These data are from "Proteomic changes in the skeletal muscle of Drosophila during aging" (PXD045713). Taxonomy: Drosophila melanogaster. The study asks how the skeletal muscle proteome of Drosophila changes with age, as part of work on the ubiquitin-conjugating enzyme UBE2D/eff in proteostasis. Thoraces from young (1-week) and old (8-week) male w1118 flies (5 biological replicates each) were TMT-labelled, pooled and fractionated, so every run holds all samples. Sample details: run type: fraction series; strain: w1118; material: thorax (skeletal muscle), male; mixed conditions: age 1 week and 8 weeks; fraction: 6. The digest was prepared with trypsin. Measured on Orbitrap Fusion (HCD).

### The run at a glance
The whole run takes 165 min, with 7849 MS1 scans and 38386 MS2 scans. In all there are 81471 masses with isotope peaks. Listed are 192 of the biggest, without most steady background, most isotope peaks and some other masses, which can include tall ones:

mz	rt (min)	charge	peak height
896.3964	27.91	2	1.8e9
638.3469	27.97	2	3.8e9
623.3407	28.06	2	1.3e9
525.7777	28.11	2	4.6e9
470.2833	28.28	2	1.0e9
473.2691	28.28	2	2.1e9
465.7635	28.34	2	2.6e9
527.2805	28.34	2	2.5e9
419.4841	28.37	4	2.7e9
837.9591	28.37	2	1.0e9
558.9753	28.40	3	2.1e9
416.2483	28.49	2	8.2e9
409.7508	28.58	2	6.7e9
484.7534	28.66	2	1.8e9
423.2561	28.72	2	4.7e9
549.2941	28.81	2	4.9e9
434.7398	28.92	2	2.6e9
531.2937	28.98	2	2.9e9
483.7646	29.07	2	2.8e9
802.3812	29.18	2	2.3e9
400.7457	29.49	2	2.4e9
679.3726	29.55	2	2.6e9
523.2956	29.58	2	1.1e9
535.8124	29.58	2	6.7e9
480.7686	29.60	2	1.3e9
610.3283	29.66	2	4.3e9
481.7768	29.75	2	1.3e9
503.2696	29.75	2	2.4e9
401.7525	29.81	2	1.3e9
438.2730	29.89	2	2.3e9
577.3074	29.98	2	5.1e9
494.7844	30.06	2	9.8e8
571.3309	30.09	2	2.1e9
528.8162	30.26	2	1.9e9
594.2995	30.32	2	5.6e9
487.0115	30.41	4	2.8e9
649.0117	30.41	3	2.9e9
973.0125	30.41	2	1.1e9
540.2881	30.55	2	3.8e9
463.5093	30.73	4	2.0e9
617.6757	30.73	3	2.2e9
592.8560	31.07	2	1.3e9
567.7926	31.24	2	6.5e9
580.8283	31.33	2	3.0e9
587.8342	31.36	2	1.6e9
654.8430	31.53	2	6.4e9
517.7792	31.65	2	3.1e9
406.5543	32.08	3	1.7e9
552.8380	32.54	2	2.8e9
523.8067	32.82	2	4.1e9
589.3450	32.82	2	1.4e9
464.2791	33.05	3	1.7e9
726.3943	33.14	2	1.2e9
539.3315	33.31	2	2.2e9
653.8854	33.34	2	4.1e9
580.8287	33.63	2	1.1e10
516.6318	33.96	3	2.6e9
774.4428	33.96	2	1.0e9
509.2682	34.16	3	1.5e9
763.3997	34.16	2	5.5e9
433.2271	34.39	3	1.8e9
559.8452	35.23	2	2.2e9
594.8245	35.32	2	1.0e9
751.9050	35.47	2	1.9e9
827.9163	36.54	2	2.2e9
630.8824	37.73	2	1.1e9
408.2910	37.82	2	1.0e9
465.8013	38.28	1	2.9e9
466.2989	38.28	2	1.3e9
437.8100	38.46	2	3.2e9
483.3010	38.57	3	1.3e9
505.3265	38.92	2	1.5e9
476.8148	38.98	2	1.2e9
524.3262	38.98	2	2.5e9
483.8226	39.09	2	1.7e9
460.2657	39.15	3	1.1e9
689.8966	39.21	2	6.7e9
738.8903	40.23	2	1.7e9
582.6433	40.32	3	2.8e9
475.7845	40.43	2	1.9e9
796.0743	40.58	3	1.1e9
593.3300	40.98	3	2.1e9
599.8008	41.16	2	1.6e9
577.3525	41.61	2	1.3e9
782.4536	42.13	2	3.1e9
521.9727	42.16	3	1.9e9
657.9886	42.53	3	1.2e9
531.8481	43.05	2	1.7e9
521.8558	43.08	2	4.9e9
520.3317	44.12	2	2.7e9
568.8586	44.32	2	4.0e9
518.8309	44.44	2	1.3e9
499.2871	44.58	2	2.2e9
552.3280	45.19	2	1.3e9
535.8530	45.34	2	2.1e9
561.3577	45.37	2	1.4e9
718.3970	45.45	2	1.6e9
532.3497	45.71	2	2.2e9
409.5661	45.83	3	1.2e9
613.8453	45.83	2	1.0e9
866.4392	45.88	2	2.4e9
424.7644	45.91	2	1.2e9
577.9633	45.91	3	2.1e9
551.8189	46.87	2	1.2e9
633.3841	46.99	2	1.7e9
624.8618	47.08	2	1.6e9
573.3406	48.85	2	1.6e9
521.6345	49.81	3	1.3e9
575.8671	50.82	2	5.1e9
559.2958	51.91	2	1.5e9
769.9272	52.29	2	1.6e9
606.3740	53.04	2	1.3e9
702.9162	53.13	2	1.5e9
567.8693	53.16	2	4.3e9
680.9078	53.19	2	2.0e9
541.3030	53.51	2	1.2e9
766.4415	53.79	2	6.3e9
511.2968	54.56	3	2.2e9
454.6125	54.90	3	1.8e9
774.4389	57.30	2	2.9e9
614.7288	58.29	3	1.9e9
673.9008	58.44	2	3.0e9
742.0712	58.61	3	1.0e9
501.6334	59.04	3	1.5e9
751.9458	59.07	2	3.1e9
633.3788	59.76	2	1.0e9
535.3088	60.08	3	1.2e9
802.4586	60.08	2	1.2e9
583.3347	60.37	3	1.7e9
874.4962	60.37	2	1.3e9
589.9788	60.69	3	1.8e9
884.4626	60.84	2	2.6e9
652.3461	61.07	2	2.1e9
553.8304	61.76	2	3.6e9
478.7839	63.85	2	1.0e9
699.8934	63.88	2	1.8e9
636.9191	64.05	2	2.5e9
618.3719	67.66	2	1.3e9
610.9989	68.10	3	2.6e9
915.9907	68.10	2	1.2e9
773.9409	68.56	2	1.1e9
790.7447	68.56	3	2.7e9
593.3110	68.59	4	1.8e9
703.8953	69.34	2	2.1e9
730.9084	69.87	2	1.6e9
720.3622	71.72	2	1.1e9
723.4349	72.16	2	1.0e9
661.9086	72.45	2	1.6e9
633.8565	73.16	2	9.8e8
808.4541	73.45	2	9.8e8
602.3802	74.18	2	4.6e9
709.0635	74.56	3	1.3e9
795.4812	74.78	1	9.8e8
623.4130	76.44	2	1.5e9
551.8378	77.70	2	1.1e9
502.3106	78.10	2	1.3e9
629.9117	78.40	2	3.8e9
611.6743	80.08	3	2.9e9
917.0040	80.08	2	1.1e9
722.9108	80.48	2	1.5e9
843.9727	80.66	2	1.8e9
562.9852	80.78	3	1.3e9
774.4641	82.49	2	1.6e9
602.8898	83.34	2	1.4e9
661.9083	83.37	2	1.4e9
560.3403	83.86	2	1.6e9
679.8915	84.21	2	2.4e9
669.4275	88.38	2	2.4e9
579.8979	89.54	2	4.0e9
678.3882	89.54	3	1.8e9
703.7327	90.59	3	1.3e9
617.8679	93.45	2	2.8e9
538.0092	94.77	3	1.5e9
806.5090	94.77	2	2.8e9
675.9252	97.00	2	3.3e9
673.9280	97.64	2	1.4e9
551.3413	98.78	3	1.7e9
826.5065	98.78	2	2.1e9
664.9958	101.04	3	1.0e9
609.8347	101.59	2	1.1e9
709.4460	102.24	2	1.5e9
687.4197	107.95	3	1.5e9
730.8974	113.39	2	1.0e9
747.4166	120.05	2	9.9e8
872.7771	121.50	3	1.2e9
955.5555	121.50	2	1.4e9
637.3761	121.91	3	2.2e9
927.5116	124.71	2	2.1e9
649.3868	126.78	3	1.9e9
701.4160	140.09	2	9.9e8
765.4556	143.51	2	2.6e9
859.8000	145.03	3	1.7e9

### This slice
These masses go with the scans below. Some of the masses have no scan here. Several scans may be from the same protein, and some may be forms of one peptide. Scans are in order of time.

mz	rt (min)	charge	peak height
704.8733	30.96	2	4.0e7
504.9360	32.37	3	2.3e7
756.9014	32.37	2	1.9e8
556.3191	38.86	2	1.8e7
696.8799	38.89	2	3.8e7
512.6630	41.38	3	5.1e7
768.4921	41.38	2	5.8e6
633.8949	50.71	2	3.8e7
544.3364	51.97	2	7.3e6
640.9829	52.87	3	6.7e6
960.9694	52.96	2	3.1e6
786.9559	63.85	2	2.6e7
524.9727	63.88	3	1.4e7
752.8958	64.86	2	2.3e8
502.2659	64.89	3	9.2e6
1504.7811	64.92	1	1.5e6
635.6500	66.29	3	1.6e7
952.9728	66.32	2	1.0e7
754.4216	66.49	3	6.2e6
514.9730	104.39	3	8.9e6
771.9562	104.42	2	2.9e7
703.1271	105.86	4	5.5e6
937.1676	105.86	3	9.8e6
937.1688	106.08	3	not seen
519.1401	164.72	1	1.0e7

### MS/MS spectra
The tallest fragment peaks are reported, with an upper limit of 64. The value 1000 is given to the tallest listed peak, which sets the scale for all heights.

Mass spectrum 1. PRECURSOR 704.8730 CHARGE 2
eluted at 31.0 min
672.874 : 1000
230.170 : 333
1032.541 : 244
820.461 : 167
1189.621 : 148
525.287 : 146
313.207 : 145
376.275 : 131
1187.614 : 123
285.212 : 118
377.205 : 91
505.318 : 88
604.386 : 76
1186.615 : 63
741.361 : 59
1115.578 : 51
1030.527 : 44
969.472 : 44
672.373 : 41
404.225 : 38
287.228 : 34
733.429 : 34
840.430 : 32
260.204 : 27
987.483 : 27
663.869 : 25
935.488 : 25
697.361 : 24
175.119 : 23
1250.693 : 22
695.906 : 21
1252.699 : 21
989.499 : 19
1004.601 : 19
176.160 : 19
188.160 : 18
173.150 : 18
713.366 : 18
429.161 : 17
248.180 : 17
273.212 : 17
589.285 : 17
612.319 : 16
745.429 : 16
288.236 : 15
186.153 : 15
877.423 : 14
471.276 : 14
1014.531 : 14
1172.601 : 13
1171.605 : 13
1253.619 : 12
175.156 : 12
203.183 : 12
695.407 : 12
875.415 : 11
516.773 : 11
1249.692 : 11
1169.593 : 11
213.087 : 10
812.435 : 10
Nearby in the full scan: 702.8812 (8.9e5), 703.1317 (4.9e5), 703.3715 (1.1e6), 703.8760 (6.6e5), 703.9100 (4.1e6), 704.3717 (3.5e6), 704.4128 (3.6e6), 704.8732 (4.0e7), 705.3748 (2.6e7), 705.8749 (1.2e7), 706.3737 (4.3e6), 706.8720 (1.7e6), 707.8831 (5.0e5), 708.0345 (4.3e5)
Ion assignments:
y1 +K(tmt): 376.28
y2 +E: 505.32
y3 +V: 604.39
y4 +E: 733.43
y5 +S: 820.46
y6 +D: 935.49
y7 +P: 1032.54
y7^2: 516.77
b1 +(tmt)-M(ox): 377.21
b3 +PD: 589.29
y7-H2O: 1014.53
b3-CH4SO: 525.29
b4-CH4SO: 612.32
b5-CH4SO: 741.36
b6-CH4SO: 840.43
b7-CH4SO: 969.47
parent-CH4SO^2: 672.87
int. PDSE: 429.16
cleaved tag: 230.17
Peptide matches:
#1 (tmt)-M(ox)PDSEVEK(tmt) [very high]

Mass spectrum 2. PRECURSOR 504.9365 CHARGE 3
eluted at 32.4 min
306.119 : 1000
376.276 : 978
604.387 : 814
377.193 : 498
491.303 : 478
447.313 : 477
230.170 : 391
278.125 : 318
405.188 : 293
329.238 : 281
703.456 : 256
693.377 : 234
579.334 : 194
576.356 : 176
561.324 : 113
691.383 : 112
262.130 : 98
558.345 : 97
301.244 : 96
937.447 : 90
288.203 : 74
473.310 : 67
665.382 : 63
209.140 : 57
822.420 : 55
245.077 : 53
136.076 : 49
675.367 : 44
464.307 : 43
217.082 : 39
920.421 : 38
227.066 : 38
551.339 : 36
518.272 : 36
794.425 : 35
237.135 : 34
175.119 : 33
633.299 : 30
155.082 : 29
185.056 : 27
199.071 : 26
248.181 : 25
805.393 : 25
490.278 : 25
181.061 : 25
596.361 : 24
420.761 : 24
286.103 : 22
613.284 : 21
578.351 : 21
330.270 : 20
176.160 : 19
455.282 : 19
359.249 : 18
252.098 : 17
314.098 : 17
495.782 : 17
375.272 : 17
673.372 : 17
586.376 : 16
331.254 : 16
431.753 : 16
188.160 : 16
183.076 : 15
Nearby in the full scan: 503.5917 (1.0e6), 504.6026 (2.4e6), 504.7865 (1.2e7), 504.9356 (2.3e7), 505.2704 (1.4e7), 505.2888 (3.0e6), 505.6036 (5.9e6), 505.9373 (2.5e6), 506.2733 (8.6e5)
Ion assignments:
y1 +K(tmt): 376.28
y2 +A: 447.31
y3 +E: 576.36
y4 +D: 691.38
b1 +(tmt)-V: 329.24
b3 +YS: 579.33
b4 +N: 693.38
b5 +E: 822.42
b6 +D: 937.45
y1-NH3: 359.25
y3-H2O: 558.35
y4-H2O: 673.37
b3-H2O: 561.32
b4-H2O: 675.37
b5-NH3: 805.39
b6-NH3: 920.42
a1: 301.24
a2: 464.31
a3: 551.34
a4: 665.38
a5: 794.43
Y immonium: 136.08
cleaved tag: 230.17
Peptide matches:
#1 (tmt)-VYSNEDEAK(tmt) [very high]

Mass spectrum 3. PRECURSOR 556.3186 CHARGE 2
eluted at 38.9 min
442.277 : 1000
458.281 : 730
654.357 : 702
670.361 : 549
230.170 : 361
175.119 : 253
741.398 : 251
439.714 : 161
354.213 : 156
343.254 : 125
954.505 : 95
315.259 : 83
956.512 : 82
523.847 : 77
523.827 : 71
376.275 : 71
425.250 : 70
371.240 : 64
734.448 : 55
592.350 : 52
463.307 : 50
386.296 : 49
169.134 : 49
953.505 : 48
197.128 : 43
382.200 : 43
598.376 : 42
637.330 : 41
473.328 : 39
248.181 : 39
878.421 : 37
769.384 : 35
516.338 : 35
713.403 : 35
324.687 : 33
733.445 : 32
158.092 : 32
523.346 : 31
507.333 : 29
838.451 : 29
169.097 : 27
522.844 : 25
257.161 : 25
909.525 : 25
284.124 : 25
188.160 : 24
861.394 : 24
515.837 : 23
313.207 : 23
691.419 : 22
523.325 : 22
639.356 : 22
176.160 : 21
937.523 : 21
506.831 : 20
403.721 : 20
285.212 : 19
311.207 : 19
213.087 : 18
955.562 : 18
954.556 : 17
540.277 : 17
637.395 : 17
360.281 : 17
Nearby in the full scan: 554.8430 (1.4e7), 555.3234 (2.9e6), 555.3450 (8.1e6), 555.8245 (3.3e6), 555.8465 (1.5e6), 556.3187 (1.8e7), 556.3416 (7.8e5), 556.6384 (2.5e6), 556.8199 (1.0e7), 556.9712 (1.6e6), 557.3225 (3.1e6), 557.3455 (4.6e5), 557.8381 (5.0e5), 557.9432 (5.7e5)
Ion assignments:
y1 +R: 175.12
y3 +PV: 371.24
y4 +A: 442.28
y6 +PD: 654.36
y7 +D: 769.38
b1 +(tmt)-L: 343.25
b2 +D: 458.28
b4 +PD: 670.36
b5 +A: 741.40
b6 +P: 838.45
b7 +V: 937.52
y1-NH3: 158.09
y2-NH3: 257.16
y3-NH3: 354.21
y4-NH3: 425.25
y5-NH3: 540.28
y6-NH3: 637.33
a1: 315.26
a5: 713.40
a7: 909.53
int. AP: 169.10
int. PV-CO: 169.13
int. PV: 197.13
int. DP: 213.09
int. PDA: 284.12
cleaved tag: 230.17
Peptide matches:
#1 (tmt)-LDPDAPVR [very high]

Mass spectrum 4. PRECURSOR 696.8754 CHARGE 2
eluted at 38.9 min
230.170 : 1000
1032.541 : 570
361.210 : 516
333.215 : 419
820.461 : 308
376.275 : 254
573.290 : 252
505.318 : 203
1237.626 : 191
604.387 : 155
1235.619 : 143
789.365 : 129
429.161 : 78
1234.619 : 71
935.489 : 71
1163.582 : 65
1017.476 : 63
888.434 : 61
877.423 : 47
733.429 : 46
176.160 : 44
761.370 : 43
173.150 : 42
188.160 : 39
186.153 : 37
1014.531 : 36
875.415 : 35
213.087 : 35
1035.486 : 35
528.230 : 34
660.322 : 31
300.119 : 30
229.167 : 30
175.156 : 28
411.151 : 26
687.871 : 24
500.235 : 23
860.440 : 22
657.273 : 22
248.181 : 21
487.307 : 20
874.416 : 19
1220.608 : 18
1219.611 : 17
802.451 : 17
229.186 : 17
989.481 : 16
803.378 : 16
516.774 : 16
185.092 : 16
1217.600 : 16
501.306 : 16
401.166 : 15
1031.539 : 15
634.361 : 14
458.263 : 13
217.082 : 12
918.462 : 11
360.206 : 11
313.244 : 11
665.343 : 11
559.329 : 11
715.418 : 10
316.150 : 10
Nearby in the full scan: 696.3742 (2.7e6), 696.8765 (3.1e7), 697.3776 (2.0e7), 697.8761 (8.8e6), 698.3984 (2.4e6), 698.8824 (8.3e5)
Against scan 1, this peptide measures about 16.00 Da lighter. Shared peaks include scan 1's y1, y2, y3, y4, y5, y6, y7 and y7^2. Shifted by that mass: scan 1's b1 to 361.21, b3 to 573.29.
Ion assignments:
y1 +K(tmt): 376.28
y2 +E: 505.32
y3 +V: 604.39
y4 +E: 733.43
y5 +S: 820.46
y6 +D: 935.49
y7 +P: 1032.54
y7^2: 516.77
b1 +(tmt)-M: 361.21
b2 +P: 458.26
b3 +D: 573.29
b4 +S: 660.32
b5 +E: 789.37
b6 +V: 888.43
b7 +E: 1017.48
y2-H2O: 487.31
y4-H2O: 715.42
y5-H2O: 802.45
y6-NH3: 918.46
y7-H2O: 1014.53
a1: 333.22
a5: 761.37
a6: 860.44
a7: 989.48
parent-H2O^2: 687.87
int. PD-CO: 185.09
int. PD: 213.09
int. SE: 217.08
int. PDS: 300.12
int. SEV: 316.15
int. PDSE: 429.16
int. PDSEV: 528.23
int. PDSEVE: 657.27
cleaved tag: 230.17
Peptide matches:
#1 (tmt)-MPDSEVEK(tmt) [very high]

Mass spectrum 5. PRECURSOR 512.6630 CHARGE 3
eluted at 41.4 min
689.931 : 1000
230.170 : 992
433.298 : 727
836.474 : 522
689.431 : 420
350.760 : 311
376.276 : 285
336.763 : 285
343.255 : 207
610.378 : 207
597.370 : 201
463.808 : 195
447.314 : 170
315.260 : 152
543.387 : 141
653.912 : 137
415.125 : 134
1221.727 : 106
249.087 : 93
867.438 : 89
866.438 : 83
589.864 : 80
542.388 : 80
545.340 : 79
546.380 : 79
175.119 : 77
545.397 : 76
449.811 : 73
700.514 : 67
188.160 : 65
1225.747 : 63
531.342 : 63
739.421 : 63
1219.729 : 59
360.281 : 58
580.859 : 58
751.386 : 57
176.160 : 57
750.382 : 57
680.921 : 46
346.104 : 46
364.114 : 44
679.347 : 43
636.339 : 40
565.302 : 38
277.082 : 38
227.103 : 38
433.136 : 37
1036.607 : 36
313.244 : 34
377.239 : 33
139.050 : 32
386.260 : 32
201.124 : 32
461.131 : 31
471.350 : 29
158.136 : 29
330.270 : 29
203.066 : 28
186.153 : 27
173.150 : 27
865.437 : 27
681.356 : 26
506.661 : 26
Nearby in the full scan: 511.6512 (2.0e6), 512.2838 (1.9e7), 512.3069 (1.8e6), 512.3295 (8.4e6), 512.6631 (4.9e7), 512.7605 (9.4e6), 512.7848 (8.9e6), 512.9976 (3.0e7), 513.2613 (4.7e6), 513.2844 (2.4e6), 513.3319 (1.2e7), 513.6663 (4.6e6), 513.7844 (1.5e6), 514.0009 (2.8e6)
Ion assignments:
y1 +K(tmt): 376.28
y2 +A: 447.31
y3 +Y: 610.38
y4 +E: 739.42
y5 +P: 836.47
y6^2 +K(tmt): 597.37
b1 +(tmt)-L: 343.26
b2 +K(tmt): 700.51
b2^2: 350.76
b4^2 +PE: 463.81
b5^2 +Y: 545.34
b6^2 +A: 580.86
a1: 315.26
parent-H2O^3: 506.66
cleaved tag: 230.17
Peptide matches:
#1 (tmt)-LK(tmt)PEYAK(tmt) [very high]

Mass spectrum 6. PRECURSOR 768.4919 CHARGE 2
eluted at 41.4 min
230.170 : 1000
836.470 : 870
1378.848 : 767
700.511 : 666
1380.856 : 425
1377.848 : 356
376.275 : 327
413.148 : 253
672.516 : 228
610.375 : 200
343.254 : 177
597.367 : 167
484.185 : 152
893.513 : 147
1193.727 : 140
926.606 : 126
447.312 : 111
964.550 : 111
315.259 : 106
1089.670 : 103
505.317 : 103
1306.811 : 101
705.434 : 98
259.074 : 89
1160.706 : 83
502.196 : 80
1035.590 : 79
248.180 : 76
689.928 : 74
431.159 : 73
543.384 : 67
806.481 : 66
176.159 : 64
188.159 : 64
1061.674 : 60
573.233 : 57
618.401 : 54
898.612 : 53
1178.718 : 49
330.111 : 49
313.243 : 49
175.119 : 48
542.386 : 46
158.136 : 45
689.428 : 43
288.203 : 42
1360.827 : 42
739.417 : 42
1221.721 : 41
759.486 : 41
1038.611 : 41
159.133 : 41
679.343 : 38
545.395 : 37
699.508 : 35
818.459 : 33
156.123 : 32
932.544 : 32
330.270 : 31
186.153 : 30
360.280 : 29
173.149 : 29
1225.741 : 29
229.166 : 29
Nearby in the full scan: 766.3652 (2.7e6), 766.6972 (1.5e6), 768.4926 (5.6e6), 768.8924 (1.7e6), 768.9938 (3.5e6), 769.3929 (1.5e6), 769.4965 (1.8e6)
Same neutral mass as scan 5, at another charge and at about the same time. The peaks in common include scan 5's b1, b2, y1, y2, y3, y4, y5 and y6^2.
Ion assignments:
y1 +K(tmt): 376.28
y2 +A: 447.31
y3 +Y: 610.38
y4 +E: 739.42
y5 +P: 836.47
y6 +K(tmt): 1193.73
y6^2: 597.37
b1 +(tmt)-L: 343.25
b2 +K(tmt): 700.51
b4 +PE: 926.61
b5 +Y: 1089.67
b6 +A: 1160.71
y5-H2O: 818.46
a1: 315.26
a2: 672.52
a4: 898.61
a5: 1061.67
parent-H2O^2: 759.49
cleaved tag: 230.17
Peptide matches:
#1 (tmt)-LK(tmt)PEYAK(tmt) [very high]

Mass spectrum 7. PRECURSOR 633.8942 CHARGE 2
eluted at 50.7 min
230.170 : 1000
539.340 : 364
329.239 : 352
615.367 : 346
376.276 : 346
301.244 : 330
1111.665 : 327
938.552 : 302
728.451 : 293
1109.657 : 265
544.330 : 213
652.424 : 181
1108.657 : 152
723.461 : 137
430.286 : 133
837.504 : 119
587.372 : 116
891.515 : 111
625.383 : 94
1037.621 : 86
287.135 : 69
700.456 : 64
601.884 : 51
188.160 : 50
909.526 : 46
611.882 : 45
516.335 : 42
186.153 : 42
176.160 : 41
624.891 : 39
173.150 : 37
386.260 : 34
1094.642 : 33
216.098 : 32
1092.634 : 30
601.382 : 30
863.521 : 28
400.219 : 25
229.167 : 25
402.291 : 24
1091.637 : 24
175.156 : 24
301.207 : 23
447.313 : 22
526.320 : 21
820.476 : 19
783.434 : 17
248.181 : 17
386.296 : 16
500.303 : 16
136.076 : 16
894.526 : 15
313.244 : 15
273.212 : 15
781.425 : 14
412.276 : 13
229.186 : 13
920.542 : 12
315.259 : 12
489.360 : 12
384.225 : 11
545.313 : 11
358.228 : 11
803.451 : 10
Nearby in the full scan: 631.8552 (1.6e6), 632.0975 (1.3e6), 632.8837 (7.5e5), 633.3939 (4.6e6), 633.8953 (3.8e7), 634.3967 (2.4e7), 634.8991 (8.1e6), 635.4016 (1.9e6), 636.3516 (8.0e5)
Ion assignments:
y1 +K(tmt): 376.28
y2 +Y: 539.34
y3 +L: 652.42
y4 +A: 723.46
y5 +N: 837.50
y6 +T: 938.55
b1 +(tmt)-V: 329.24
b2 +T: 430.29
b3 +N: 544.33
b4 +A: 615.37
b5 +L: 728.45
b6 +Y: 891.52
y5-NH3: 820.48
y6-H2O: 920.54
b2-H2O: 412.28
b3-H2O: 526.32
a1: 301.24
a2: 402.29
a3: 516.34
a4: 587.37
a5: 700.46
a6: 863.52
parent-H2O^2: 624.89
parent-NH3^2: 625.38
int. TN: 216.10
int. TNA: 287.14
int. TNAL: 400.22
Y immonium: 136.08
cleaved tag: 230.17
Peptide matches:
#1 (tmt)-VTNALYK(tmt) [very high]

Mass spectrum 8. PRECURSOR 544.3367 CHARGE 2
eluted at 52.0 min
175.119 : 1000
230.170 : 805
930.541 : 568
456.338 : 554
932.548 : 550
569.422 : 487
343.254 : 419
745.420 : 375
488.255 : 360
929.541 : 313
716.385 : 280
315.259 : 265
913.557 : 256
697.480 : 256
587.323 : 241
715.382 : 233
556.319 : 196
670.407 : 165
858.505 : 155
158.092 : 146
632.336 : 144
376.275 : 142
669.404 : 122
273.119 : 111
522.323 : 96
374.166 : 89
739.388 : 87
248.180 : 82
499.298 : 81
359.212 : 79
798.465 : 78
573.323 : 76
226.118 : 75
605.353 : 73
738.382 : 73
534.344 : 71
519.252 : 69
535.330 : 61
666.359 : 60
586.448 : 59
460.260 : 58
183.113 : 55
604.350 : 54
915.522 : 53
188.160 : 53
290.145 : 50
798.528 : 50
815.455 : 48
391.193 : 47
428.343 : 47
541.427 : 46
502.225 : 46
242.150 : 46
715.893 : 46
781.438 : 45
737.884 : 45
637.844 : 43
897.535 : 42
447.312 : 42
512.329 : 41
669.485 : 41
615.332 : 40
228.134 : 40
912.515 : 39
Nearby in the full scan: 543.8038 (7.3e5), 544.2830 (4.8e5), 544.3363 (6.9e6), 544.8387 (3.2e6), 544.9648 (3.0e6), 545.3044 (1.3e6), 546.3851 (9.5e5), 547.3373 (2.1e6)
Ion assignments:
y1 +R: 175.12
y2 +D: 290.15
y3 +T: 391.19
y4 +Q: 519.25
y5 +L: 632.34
y6 +L: 745.42
b1 +(tmt)-I: 343.25
b2 +L: 456.34
b3 +L: 569.42
b4 +Q: 697.48
b5 +T: 798.53
b6 +D: 913.56
y1-NH3: 158.09
y2-NH3: 273.12
y3-NH3: 374.17
y4-NH3: 502.23
a1: 315.26
a2: 428.34
a3: 541.43
a4: 669.49
parent-H2O^2: 535.33
int. LQ: 242.15
cleaved tag: 230.17
Peptide matches:
#1 (tmt)-ILLQTDR [very high]

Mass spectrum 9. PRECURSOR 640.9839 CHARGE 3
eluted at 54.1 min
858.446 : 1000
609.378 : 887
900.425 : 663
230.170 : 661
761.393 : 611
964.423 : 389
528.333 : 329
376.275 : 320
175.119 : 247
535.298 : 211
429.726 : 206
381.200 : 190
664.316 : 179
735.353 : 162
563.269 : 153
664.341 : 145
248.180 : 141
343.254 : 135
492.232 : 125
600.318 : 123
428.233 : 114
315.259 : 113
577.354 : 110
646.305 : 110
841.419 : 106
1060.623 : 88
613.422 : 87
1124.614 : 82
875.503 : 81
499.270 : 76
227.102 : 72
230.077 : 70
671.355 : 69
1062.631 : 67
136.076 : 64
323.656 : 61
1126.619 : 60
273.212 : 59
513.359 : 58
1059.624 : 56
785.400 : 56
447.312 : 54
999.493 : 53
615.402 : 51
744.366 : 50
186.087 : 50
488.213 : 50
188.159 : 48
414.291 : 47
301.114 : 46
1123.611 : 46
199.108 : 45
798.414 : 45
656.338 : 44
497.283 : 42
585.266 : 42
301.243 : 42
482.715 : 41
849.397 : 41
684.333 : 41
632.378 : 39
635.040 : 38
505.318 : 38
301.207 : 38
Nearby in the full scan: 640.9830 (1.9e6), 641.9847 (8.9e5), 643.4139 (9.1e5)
Ion assignments:
y1 +R: 175.12
y4 +FNV: 535.30
y5 +E: 664.34
y6 +P: 761.39
y6^2: 381.20
y7 +P: 858.45
y7^2: 429.73
b2 +(tmt)-M(ox)D: 492.23
b3 +A: 563.27
b4 +T: 664.32
b5 +A: 735.35
b6 +N: 849.40
b7 +D: 964.42
y6-NH3: 744.37
y7-NH3: 841.42
b2-CH4SO: 428.23
b3-CH4SO: 499.27
b4-CH4SO: 600.32
b4-H2O: 646.31
b5-CH4SO: 671.36
b6-CH4SO: 785.40
b7-CH4SO: 900.43
b8-CH4SO: 999.49
int. AN: 186.09
int. PE-CO: 199.11
int. PE: 227.10
int. ND: 230.08
int. AND: 301.11
int. PEFN: 488.21
int. PPEFN: 585.27
int. PPEFNV: 684.33
cleaved tag: 230.17
Peptide matches:
#1 (tmt)-M(ox)DATANDVPPEFNVR [very high]

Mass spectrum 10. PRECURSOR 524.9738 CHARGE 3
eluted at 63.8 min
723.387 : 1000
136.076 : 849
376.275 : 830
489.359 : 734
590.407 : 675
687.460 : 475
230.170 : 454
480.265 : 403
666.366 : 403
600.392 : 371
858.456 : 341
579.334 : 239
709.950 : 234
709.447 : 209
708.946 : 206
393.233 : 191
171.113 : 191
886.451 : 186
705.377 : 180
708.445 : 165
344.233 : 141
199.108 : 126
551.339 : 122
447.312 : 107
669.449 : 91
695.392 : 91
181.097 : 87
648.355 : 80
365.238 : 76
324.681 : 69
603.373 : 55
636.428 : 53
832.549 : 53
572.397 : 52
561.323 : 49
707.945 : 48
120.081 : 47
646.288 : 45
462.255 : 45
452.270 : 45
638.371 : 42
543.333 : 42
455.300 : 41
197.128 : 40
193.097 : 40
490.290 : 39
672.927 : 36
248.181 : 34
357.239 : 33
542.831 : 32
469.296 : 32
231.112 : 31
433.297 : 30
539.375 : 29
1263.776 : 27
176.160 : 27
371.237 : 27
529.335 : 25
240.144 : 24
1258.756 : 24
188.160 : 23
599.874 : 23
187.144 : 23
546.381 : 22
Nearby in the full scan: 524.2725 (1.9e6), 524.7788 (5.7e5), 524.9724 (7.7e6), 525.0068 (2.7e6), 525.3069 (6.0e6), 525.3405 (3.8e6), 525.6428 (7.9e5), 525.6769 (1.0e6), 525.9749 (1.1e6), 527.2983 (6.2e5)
Ion assignments:
y1 +K(tmt): 376.28
y2 +L: 489.36
y3 +T: 590.41
y4 +P: 687.46
y4^2: 344.23
b1 +(tmt)-Y: 393.23
b2 +S: 480.27
b3 +V: 579.33
b4 +S: 666.37
b5 +G: 723.39
b6 +Y: 886.45
y3-H2O: 572.40
y4-H2O: 669.45
b2-H2O: 462.26
b3-H2O: 561.32
b4-H2O: 648.36
b5-H2O: 705.38
a1: 365.24
a2: 452.27
a3: 551.34
a4: 638.37
a5: 695.39
a6: 858.46
int. PT-CO: 171.11
int. PT-H2O: 181.10
int. PT: 199.11
Y immonium: 136.08
cleaved tag: 230.17
Peptide matches:
#1 (tmt)-YSVSGYPTLK(tmt) [very high]

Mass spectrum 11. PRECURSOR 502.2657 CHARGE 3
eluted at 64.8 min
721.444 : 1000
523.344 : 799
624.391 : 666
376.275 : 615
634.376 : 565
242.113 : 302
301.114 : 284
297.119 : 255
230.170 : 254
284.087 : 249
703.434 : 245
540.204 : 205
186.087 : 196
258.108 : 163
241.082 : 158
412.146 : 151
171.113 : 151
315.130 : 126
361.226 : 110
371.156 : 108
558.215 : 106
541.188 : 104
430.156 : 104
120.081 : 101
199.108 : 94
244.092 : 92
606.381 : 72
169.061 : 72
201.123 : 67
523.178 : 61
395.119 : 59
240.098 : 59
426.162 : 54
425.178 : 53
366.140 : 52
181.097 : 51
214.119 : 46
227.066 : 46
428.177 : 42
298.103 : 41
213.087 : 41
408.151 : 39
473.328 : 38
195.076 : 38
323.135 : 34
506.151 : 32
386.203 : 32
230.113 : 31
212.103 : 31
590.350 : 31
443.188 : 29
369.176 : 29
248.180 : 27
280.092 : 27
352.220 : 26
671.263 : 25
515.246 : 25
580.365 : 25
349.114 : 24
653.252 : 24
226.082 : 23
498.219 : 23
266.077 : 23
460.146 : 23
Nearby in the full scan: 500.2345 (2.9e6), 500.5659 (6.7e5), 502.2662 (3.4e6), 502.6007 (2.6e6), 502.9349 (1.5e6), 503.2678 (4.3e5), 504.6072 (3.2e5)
Ion assignments:
y1 +K(tmt): 376.28
y2 +F: 523.34
y3 +T: 624.39
y4 +P: 721.44
y4^2: 361.23
b2 +(ac)-AQ: 242.11
b3 +E: 371.16
b4 +G: 428.18
b6 +QD: 671.26
y3-H2O: 606.38
y4-H2O: 703.43
y4-H2O^2: 352.22
b6-H2O: 653.25
a2: 214.12
int. PT-CO: 171.11
int. PT-H2O: 181.10
int. GQ: 186.09
int. PT: 199.11
int. QE-CO: 230.11
int. QE-H2O: 240.10
int. QD: 244.09
int. QE: 258.11
int. QEG-H2O: 297.12
int. GQD: 301.11
int. QEG: 315.13
int. EGQD: 430.16
int. QEGQ: 443.19
F immonium: 120.08
cleaved tag: 230.17
Peptide matches:
#1 (ac)-AQEGQDIPTFK(tmt) [very high]

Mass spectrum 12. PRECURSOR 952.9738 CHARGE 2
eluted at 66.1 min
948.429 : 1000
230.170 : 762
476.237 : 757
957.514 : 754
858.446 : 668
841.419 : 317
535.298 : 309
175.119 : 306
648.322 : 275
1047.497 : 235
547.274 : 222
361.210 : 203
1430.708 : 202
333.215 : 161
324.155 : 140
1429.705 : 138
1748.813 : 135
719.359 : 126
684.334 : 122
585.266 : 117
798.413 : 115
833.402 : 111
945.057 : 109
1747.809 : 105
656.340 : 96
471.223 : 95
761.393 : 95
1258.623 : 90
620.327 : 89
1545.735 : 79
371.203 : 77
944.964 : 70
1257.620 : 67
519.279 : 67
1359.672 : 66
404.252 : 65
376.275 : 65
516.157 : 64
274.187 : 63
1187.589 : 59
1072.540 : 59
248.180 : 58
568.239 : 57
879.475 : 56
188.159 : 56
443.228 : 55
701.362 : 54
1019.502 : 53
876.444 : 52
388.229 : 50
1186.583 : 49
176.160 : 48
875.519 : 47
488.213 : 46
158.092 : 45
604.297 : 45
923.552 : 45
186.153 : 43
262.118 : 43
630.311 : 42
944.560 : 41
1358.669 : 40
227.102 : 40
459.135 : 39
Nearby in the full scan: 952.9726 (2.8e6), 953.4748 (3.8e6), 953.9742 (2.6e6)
Against scan 9, the neutral mass is about 16.00 Da lighter. Shared peaks include that scan's y1, y4, y6 and y7. Shifted by that mass: that scan's b2 to 476.24, b3 to 547.27, b4 to 648.32, b5 to 719.36, b6 to 833.40.
Ion assignments:
y1 +R: 175.12
y2 +V: 274.19
y3 +N: 388.23
y4 +F: 535.30
y6 +PE: 761.39
y7 +P: 858.45
y8 +V: 957.51
y9 +D: 1072.54
y10 +N: 1186.58
y11 +A: 1257.62
y12 +T: 1358.67
y13 +A: 1429.71
b1 +(tmt)-M: 361.21
b2 +D: 476.24
b3 +A: 547.27
b4 +T: 648.32
b5 +A: 719.36
b6 +N: 833.40
b7 +D: 948.43
b8 +V: 1047.50
y1-NH3: 158.09
y3-NH3: 371.20
y7-NH3: 841.42
b4-H2O: 630.31
a1: 333.22
a3: 519.28
a4: 620.33
a8: 1019.50
int. PE: 227.10
int. FN: 262.12
int. PPE: 324.16
int. PPEF: 471.22
int. PEFN: 488.21
int. PPEFN: 585.27
int. PPEFNV: 684.33
cleaved tag: 230.17
y10+i: 1187.59
y11+i: 1258.62
y12+i: 1359.67
y13+i: 1430.71
Peptide matches:
#1 (tmt)-MDATANDVPPEFNVR [very high]

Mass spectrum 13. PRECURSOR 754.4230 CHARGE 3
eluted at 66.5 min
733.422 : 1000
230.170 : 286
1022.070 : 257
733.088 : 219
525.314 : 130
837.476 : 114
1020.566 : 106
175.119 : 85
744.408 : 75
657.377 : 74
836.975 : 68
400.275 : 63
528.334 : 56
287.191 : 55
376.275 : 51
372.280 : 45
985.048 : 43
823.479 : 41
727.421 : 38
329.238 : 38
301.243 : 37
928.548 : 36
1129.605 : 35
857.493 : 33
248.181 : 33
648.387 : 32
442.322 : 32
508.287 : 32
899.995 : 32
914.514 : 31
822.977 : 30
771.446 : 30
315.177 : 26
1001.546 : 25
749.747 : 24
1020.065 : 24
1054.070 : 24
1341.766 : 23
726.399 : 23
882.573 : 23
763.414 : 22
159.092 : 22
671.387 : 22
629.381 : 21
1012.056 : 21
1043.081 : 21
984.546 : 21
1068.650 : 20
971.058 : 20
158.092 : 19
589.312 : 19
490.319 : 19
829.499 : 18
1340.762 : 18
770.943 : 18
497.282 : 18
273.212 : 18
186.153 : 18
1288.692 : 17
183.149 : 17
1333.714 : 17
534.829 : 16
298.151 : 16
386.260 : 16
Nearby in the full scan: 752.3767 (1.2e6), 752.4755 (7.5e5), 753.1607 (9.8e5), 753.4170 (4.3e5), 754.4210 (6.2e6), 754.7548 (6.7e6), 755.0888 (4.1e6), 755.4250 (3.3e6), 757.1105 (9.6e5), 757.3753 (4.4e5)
Ion assignments:
y1 +R: 175.12
y5: 589.31
b1 +(tmt)-G: 287.19
b2 +I: 400.28
b3 +Q: 528.33
b4 +E: 657.38
b5 +S: 744.41
b6 +L: 857.49
b7 +G: 914.51
b8 +S: 1001.55
b9 +Q: 1129.61
b11^2 +WK(tmt): 836.98
y1-NH3: 158.09
y3-CH4SO: 315.18
y5-CH4SO: 525.31
y6-CH4SO: 882.57
y7-CH4SO: 1068.65
y10-CH4SO: 1340.76
b5-H2O: 726.40
a2: 372.28
a4: 629.38
a6: 829.50
parent-CH4SO^3: 733.09
W immonium: 159.09
cleaved tag: 230.17
b11^2+i: 837.48
y10-CH4SO+i: 1341.77
Peptide matches:
#1 (tmt)-GIQESLGSQWK(tmt)PIGM(ox)R [very high]

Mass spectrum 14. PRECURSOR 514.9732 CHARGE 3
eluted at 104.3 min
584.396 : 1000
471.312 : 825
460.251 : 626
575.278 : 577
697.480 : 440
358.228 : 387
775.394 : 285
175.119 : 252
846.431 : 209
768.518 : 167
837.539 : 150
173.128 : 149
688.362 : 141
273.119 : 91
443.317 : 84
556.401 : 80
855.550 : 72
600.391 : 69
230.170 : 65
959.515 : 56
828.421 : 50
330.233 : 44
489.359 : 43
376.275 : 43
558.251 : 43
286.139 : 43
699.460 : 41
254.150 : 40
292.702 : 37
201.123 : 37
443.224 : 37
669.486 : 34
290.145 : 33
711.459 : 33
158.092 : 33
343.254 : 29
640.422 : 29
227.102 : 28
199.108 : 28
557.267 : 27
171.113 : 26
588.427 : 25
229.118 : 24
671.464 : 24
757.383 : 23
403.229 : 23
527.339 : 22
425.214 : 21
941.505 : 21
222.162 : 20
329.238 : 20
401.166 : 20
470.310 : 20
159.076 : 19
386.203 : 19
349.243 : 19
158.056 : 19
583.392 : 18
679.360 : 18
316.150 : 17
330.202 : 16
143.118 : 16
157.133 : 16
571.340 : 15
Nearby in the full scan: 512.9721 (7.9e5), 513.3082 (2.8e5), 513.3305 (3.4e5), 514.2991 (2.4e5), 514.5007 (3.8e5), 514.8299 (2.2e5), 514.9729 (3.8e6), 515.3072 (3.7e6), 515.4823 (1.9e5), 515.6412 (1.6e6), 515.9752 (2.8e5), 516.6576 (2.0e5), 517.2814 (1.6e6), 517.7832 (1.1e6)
Ion assignments:
y1 +R: 175.12
y2 +D: 290.15
y3 +L: 403.23
y4 +G: 460.25
y5 +D: 575.28
y6 +I: 688.36
y7 +S: 775.39
y8 +A: 846.43
y9 +L: 959.52
b1 +(tmt)-Q: 358.23
b2 +L: 471.31
b3 +L: 584.40
b4 +L: 697.48
b5 +A: 768.52
b6 +S: 855.55
y1-NH3: 158.09
y2-NH3: 273.12
y3-NH3: 386.20
y4-NH3: 443.22
y5-H2O: 557.27
y5-NH3: 558.25
y7-H2O: 757.38
y8-H2O: 828.42
y9-H2O: 941.51
b6-H2O: 837.54
a1: 330.23
a2: 443.32
a3: 556.40
a4: 669.49
int. GL-CO: 143.12
int. AS: 159.08
int. GL: 171.11
int. SI-CO: 173.13
int. SI: 201.12
int. ID: 229.12
int. IDG: 286.14
int. SID: 316.15
int. DGLD: 401.17
cleaved tag: 230.17
Peptide matches:
#1 (tmt)-QLLLASIDGLDR [very high]

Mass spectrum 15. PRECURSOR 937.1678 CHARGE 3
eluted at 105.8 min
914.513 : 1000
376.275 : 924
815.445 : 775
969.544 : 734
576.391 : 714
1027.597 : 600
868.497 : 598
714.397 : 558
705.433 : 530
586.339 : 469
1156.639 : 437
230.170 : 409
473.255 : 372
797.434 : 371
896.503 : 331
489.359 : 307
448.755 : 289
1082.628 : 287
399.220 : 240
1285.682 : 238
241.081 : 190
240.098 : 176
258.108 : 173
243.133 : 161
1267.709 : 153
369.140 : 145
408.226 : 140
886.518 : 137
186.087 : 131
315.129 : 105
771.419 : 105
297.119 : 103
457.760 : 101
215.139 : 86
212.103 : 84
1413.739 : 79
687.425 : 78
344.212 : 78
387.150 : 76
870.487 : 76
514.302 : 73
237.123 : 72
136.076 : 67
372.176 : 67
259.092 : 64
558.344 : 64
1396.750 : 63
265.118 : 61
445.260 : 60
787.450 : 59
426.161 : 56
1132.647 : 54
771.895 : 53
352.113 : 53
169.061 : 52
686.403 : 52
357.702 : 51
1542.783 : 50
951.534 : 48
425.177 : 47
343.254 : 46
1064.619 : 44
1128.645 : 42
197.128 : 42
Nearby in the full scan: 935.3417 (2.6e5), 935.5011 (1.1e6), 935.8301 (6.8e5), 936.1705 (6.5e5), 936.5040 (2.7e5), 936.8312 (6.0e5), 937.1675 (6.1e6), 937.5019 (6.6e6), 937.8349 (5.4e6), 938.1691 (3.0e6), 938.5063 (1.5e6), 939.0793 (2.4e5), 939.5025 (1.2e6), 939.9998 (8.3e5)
Ion assignments:
y1 +K(tmt): 376.28
y2 +I: 489.36
y3 +S: 576.39
y4 +E: 705.43
y5 +Y: 868.50
y6 +T: 969.54
y7 +L: 1082.63
y9 +GQ: 1267.71
y10 +E: 1396.75
b1 +(tmt)-N: 344.21
b2 +E: 473.26
b3 +I: 586.34
b4 +Q: 714.40
b5 +T: 815.45
b6 +V: 914.51
b7 +L: 1027.60
b8 +E: 1156.64
b9 +E: 1285.68
b10 +Q: 1413.74
b11 +E: 1542.78
y4-H2O: 687.43
y6-H2O: 951.53
y7-H2O: 1064.62
b5-H2O: 797.43
b6-H2O: 896.50
a2: 445.26
a3: 558.34
a4: 686.40
a5: 787.45
a6: 886.52
a8: 1128.65
int. GQ: 186.09
int. LT-H2O: 197.13
int. LT: 215.14
int. TY-CO: 237.12
int. EQ-H2O: 240.10
int. EE-H2O: 241.08
int. EI: 243.13
int. EQ: 258.11
int. EE: 259.09
int. TY: 265.12
int. QEG-H2O: 297.12
int. QEG: 315.13
int. EEQ-H2O: 369.14
int. LEE: 372.18
int. EEQ: 387.15
Y immonium: 136.08
cleaved tag: 230.17
Peptide matches:
#1 (tmt)-NEIQTVLEEQEGQLTYESIK(tmt) [very high]

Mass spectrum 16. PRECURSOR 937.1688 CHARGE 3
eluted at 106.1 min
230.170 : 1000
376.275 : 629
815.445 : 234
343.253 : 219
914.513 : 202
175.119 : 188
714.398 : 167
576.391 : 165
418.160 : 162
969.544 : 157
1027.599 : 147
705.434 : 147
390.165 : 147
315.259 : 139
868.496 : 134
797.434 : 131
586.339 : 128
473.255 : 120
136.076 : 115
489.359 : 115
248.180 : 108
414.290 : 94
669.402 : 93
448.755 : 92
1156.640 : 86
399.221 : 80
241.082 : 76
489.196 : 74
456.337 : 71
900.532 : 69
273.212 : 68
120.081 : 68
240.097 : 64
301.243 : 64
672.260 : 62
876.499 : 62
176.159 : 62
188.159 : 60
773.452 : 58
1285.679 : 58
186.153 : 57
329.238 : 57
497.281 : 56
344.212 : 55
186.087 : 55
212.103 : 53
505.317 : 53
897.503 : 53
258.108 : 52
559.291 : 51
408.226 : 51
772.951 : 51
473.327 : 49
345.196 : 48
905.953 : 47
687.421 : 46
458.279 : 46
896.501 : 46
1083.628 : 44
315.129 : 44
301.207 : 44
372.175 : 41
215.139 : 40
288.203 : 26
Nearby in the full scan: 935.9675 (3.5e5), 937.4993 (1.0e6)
The same precursor as scan 15 and at about the same time. Recurring here: that scan's b8, b9, y1, y2, y3, y4, y5 and y6.
Ion assignments:
y1 +K(tmt): 376.28
y2 +I: 489.36
y3 +S: 576.39
y4 +E: 705.43
y5 +Y: 868.50
y6 +T: 969.54
b1 +(tmt)-N: 344.21
b2 +E: 473.26
b3 +I: 586.34
b4 +Q: 714.40
b5 +T: 815.45
b6 +V: 914.51
b7 +L: 1027.60
b8 +E: 1156.64
b9 +E: 1285.68
y4-H2O: 687.42
b5-H2O: 797.43
b6-H2O: 896.50
int. GQ: 186.09
int. LT: 215.14
int. EQ-H2O: 240.10
int. EQ: 258.11
int. QEG: 315.13
int. LEE: 372.18
Y immonium: 136.08
cleaved tag: 230.17
Peptide matches:
#1 (tmt)-NEIQTVLEEQEGQLTYESIK(tmt) [very high]

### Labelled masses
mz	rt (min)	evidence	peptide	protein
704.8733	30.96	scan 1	(tmt)-M(ox)PDSEVEK(tmt)	TyrRS-m
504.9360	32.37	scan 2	(tmt)-VYSNEDEAK(tmt)	eEF1gamma
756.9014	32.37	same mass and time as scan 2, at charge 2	(tmt)-VYSNEDEAK(tmt)	eEF1gamma
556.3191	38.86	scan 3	(tmt)-LDPDAPVR	Nup107
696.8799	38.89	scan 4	(tmt)-MPDSEVEK(tmt)	TyrRS-m
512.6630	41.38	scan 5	(tmt)-LK(tmt)PEYAK(tmt)	Protein disulfide-isomerase (Q9TWZ1)
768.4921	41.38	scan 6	(tmt)-LK(tmt)PEYAK(tmt)	Protein disulfide-isomerase (Q9TWZ1)
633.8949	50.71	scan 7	(tmt)-VTNALYK(tmt)	TyrRS-m
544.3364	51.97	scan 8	(tmt)-ILLQTDR	Nup107
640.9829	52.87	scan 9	(tmt)-M(ox)DATANDVPPEFNVR	Protein disulfide-isomerase (Q9TWZ1)
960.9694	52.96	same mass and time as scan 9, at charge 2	(tmt)-M(ox)DATANDVPPEFNVR	Protein disulfide-isomerase (Q9TWZ1)
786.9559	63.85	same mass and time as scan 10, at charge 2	(tmt)-YSVSGYPTLK(tmt)	Protein disulfide-isomerase (Q9TWZ1)
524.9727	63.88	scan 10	(tmt)-YSVSGYPTLK(tmt)	Protein disulfide-isomerase (Q9TWZ1)
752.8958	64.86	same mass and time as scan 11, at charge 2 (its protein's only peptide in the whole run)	(ac)-AQEGQDIPTFK(tmt)	Ran (rests on one peptide)
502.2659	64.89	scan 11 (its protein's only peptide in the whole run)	(ac)-AQEGQDIPTFK(tmt)	Ran (rests on one peptide)
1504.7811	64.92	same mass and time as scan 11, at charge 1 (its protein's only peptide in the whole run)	(ac)-AQEGQDIPTFK(tmt)	Ran (rests on one peptide)
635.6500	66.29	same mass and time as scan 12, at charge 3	(tmt)-MDATANDVPPEFNVR	Protein disulfide-isomerase (Q9TWZ1)
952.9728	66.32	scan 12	(tmt)-MDATANDVPPEFNVR	Protein disulfide-isomerase (Q9TWZ1)
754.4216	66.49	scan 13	(tmt)-GIQESLGSQWK(tmt)PIGM(ox)R	Galk
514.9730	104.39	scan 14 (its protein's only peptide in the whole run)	(tmt)-QLLLASIDGLDR	Protein phosphatase methylesterase 1 (Q95R98) (rests on one peptide)
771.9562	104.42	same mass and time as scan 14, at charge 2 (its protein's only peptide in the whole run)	(tmt)-QLLLASIDGLDR	Protein phosphatase methylesterase 1 (Q95R98) (rests on one peptide)
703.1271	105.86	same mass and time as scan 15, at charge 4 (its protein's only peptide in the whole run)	(tmt)-NEIQTVLEEQEGQLTYESIK(tmt)	Cyp6a2 (rests on one peptide)
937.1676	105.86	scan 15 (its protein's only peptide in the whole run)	(tmt)-NEIQTVLEEQEGQLTYESIK(tmt)	Cyp6a2 (rests on one peptide)
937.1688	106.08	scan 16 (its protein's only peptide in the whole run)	(tmt)-NEIQTVLEEQEGQLTYESIK(tmt)	Cyp6a2 (rests on one peptide)
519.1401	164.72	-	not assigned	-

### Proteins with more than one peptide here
- Scans 1, 4 and 7: 2 peptides of Tyrosine--tRNA ligase, mitochondrial (TyrRS-m, Q9W107). These scans cover residues 298-305 and 358-364 of its 464 residues.
- Scans 3 and 8: 2 peptides of Nuclear pore complex protein Nup107 (Nup107, Q9V466). These scans cover residues 142-148 and 235-242 of its 845 residues.
- Scans 5, 6, 9, 10 and 12: 3 peptides of Protein disulfide-isomerase (Q9TWZ1). These scans cover residues 57-63, 93-102 and 421-435 of its 489 residues.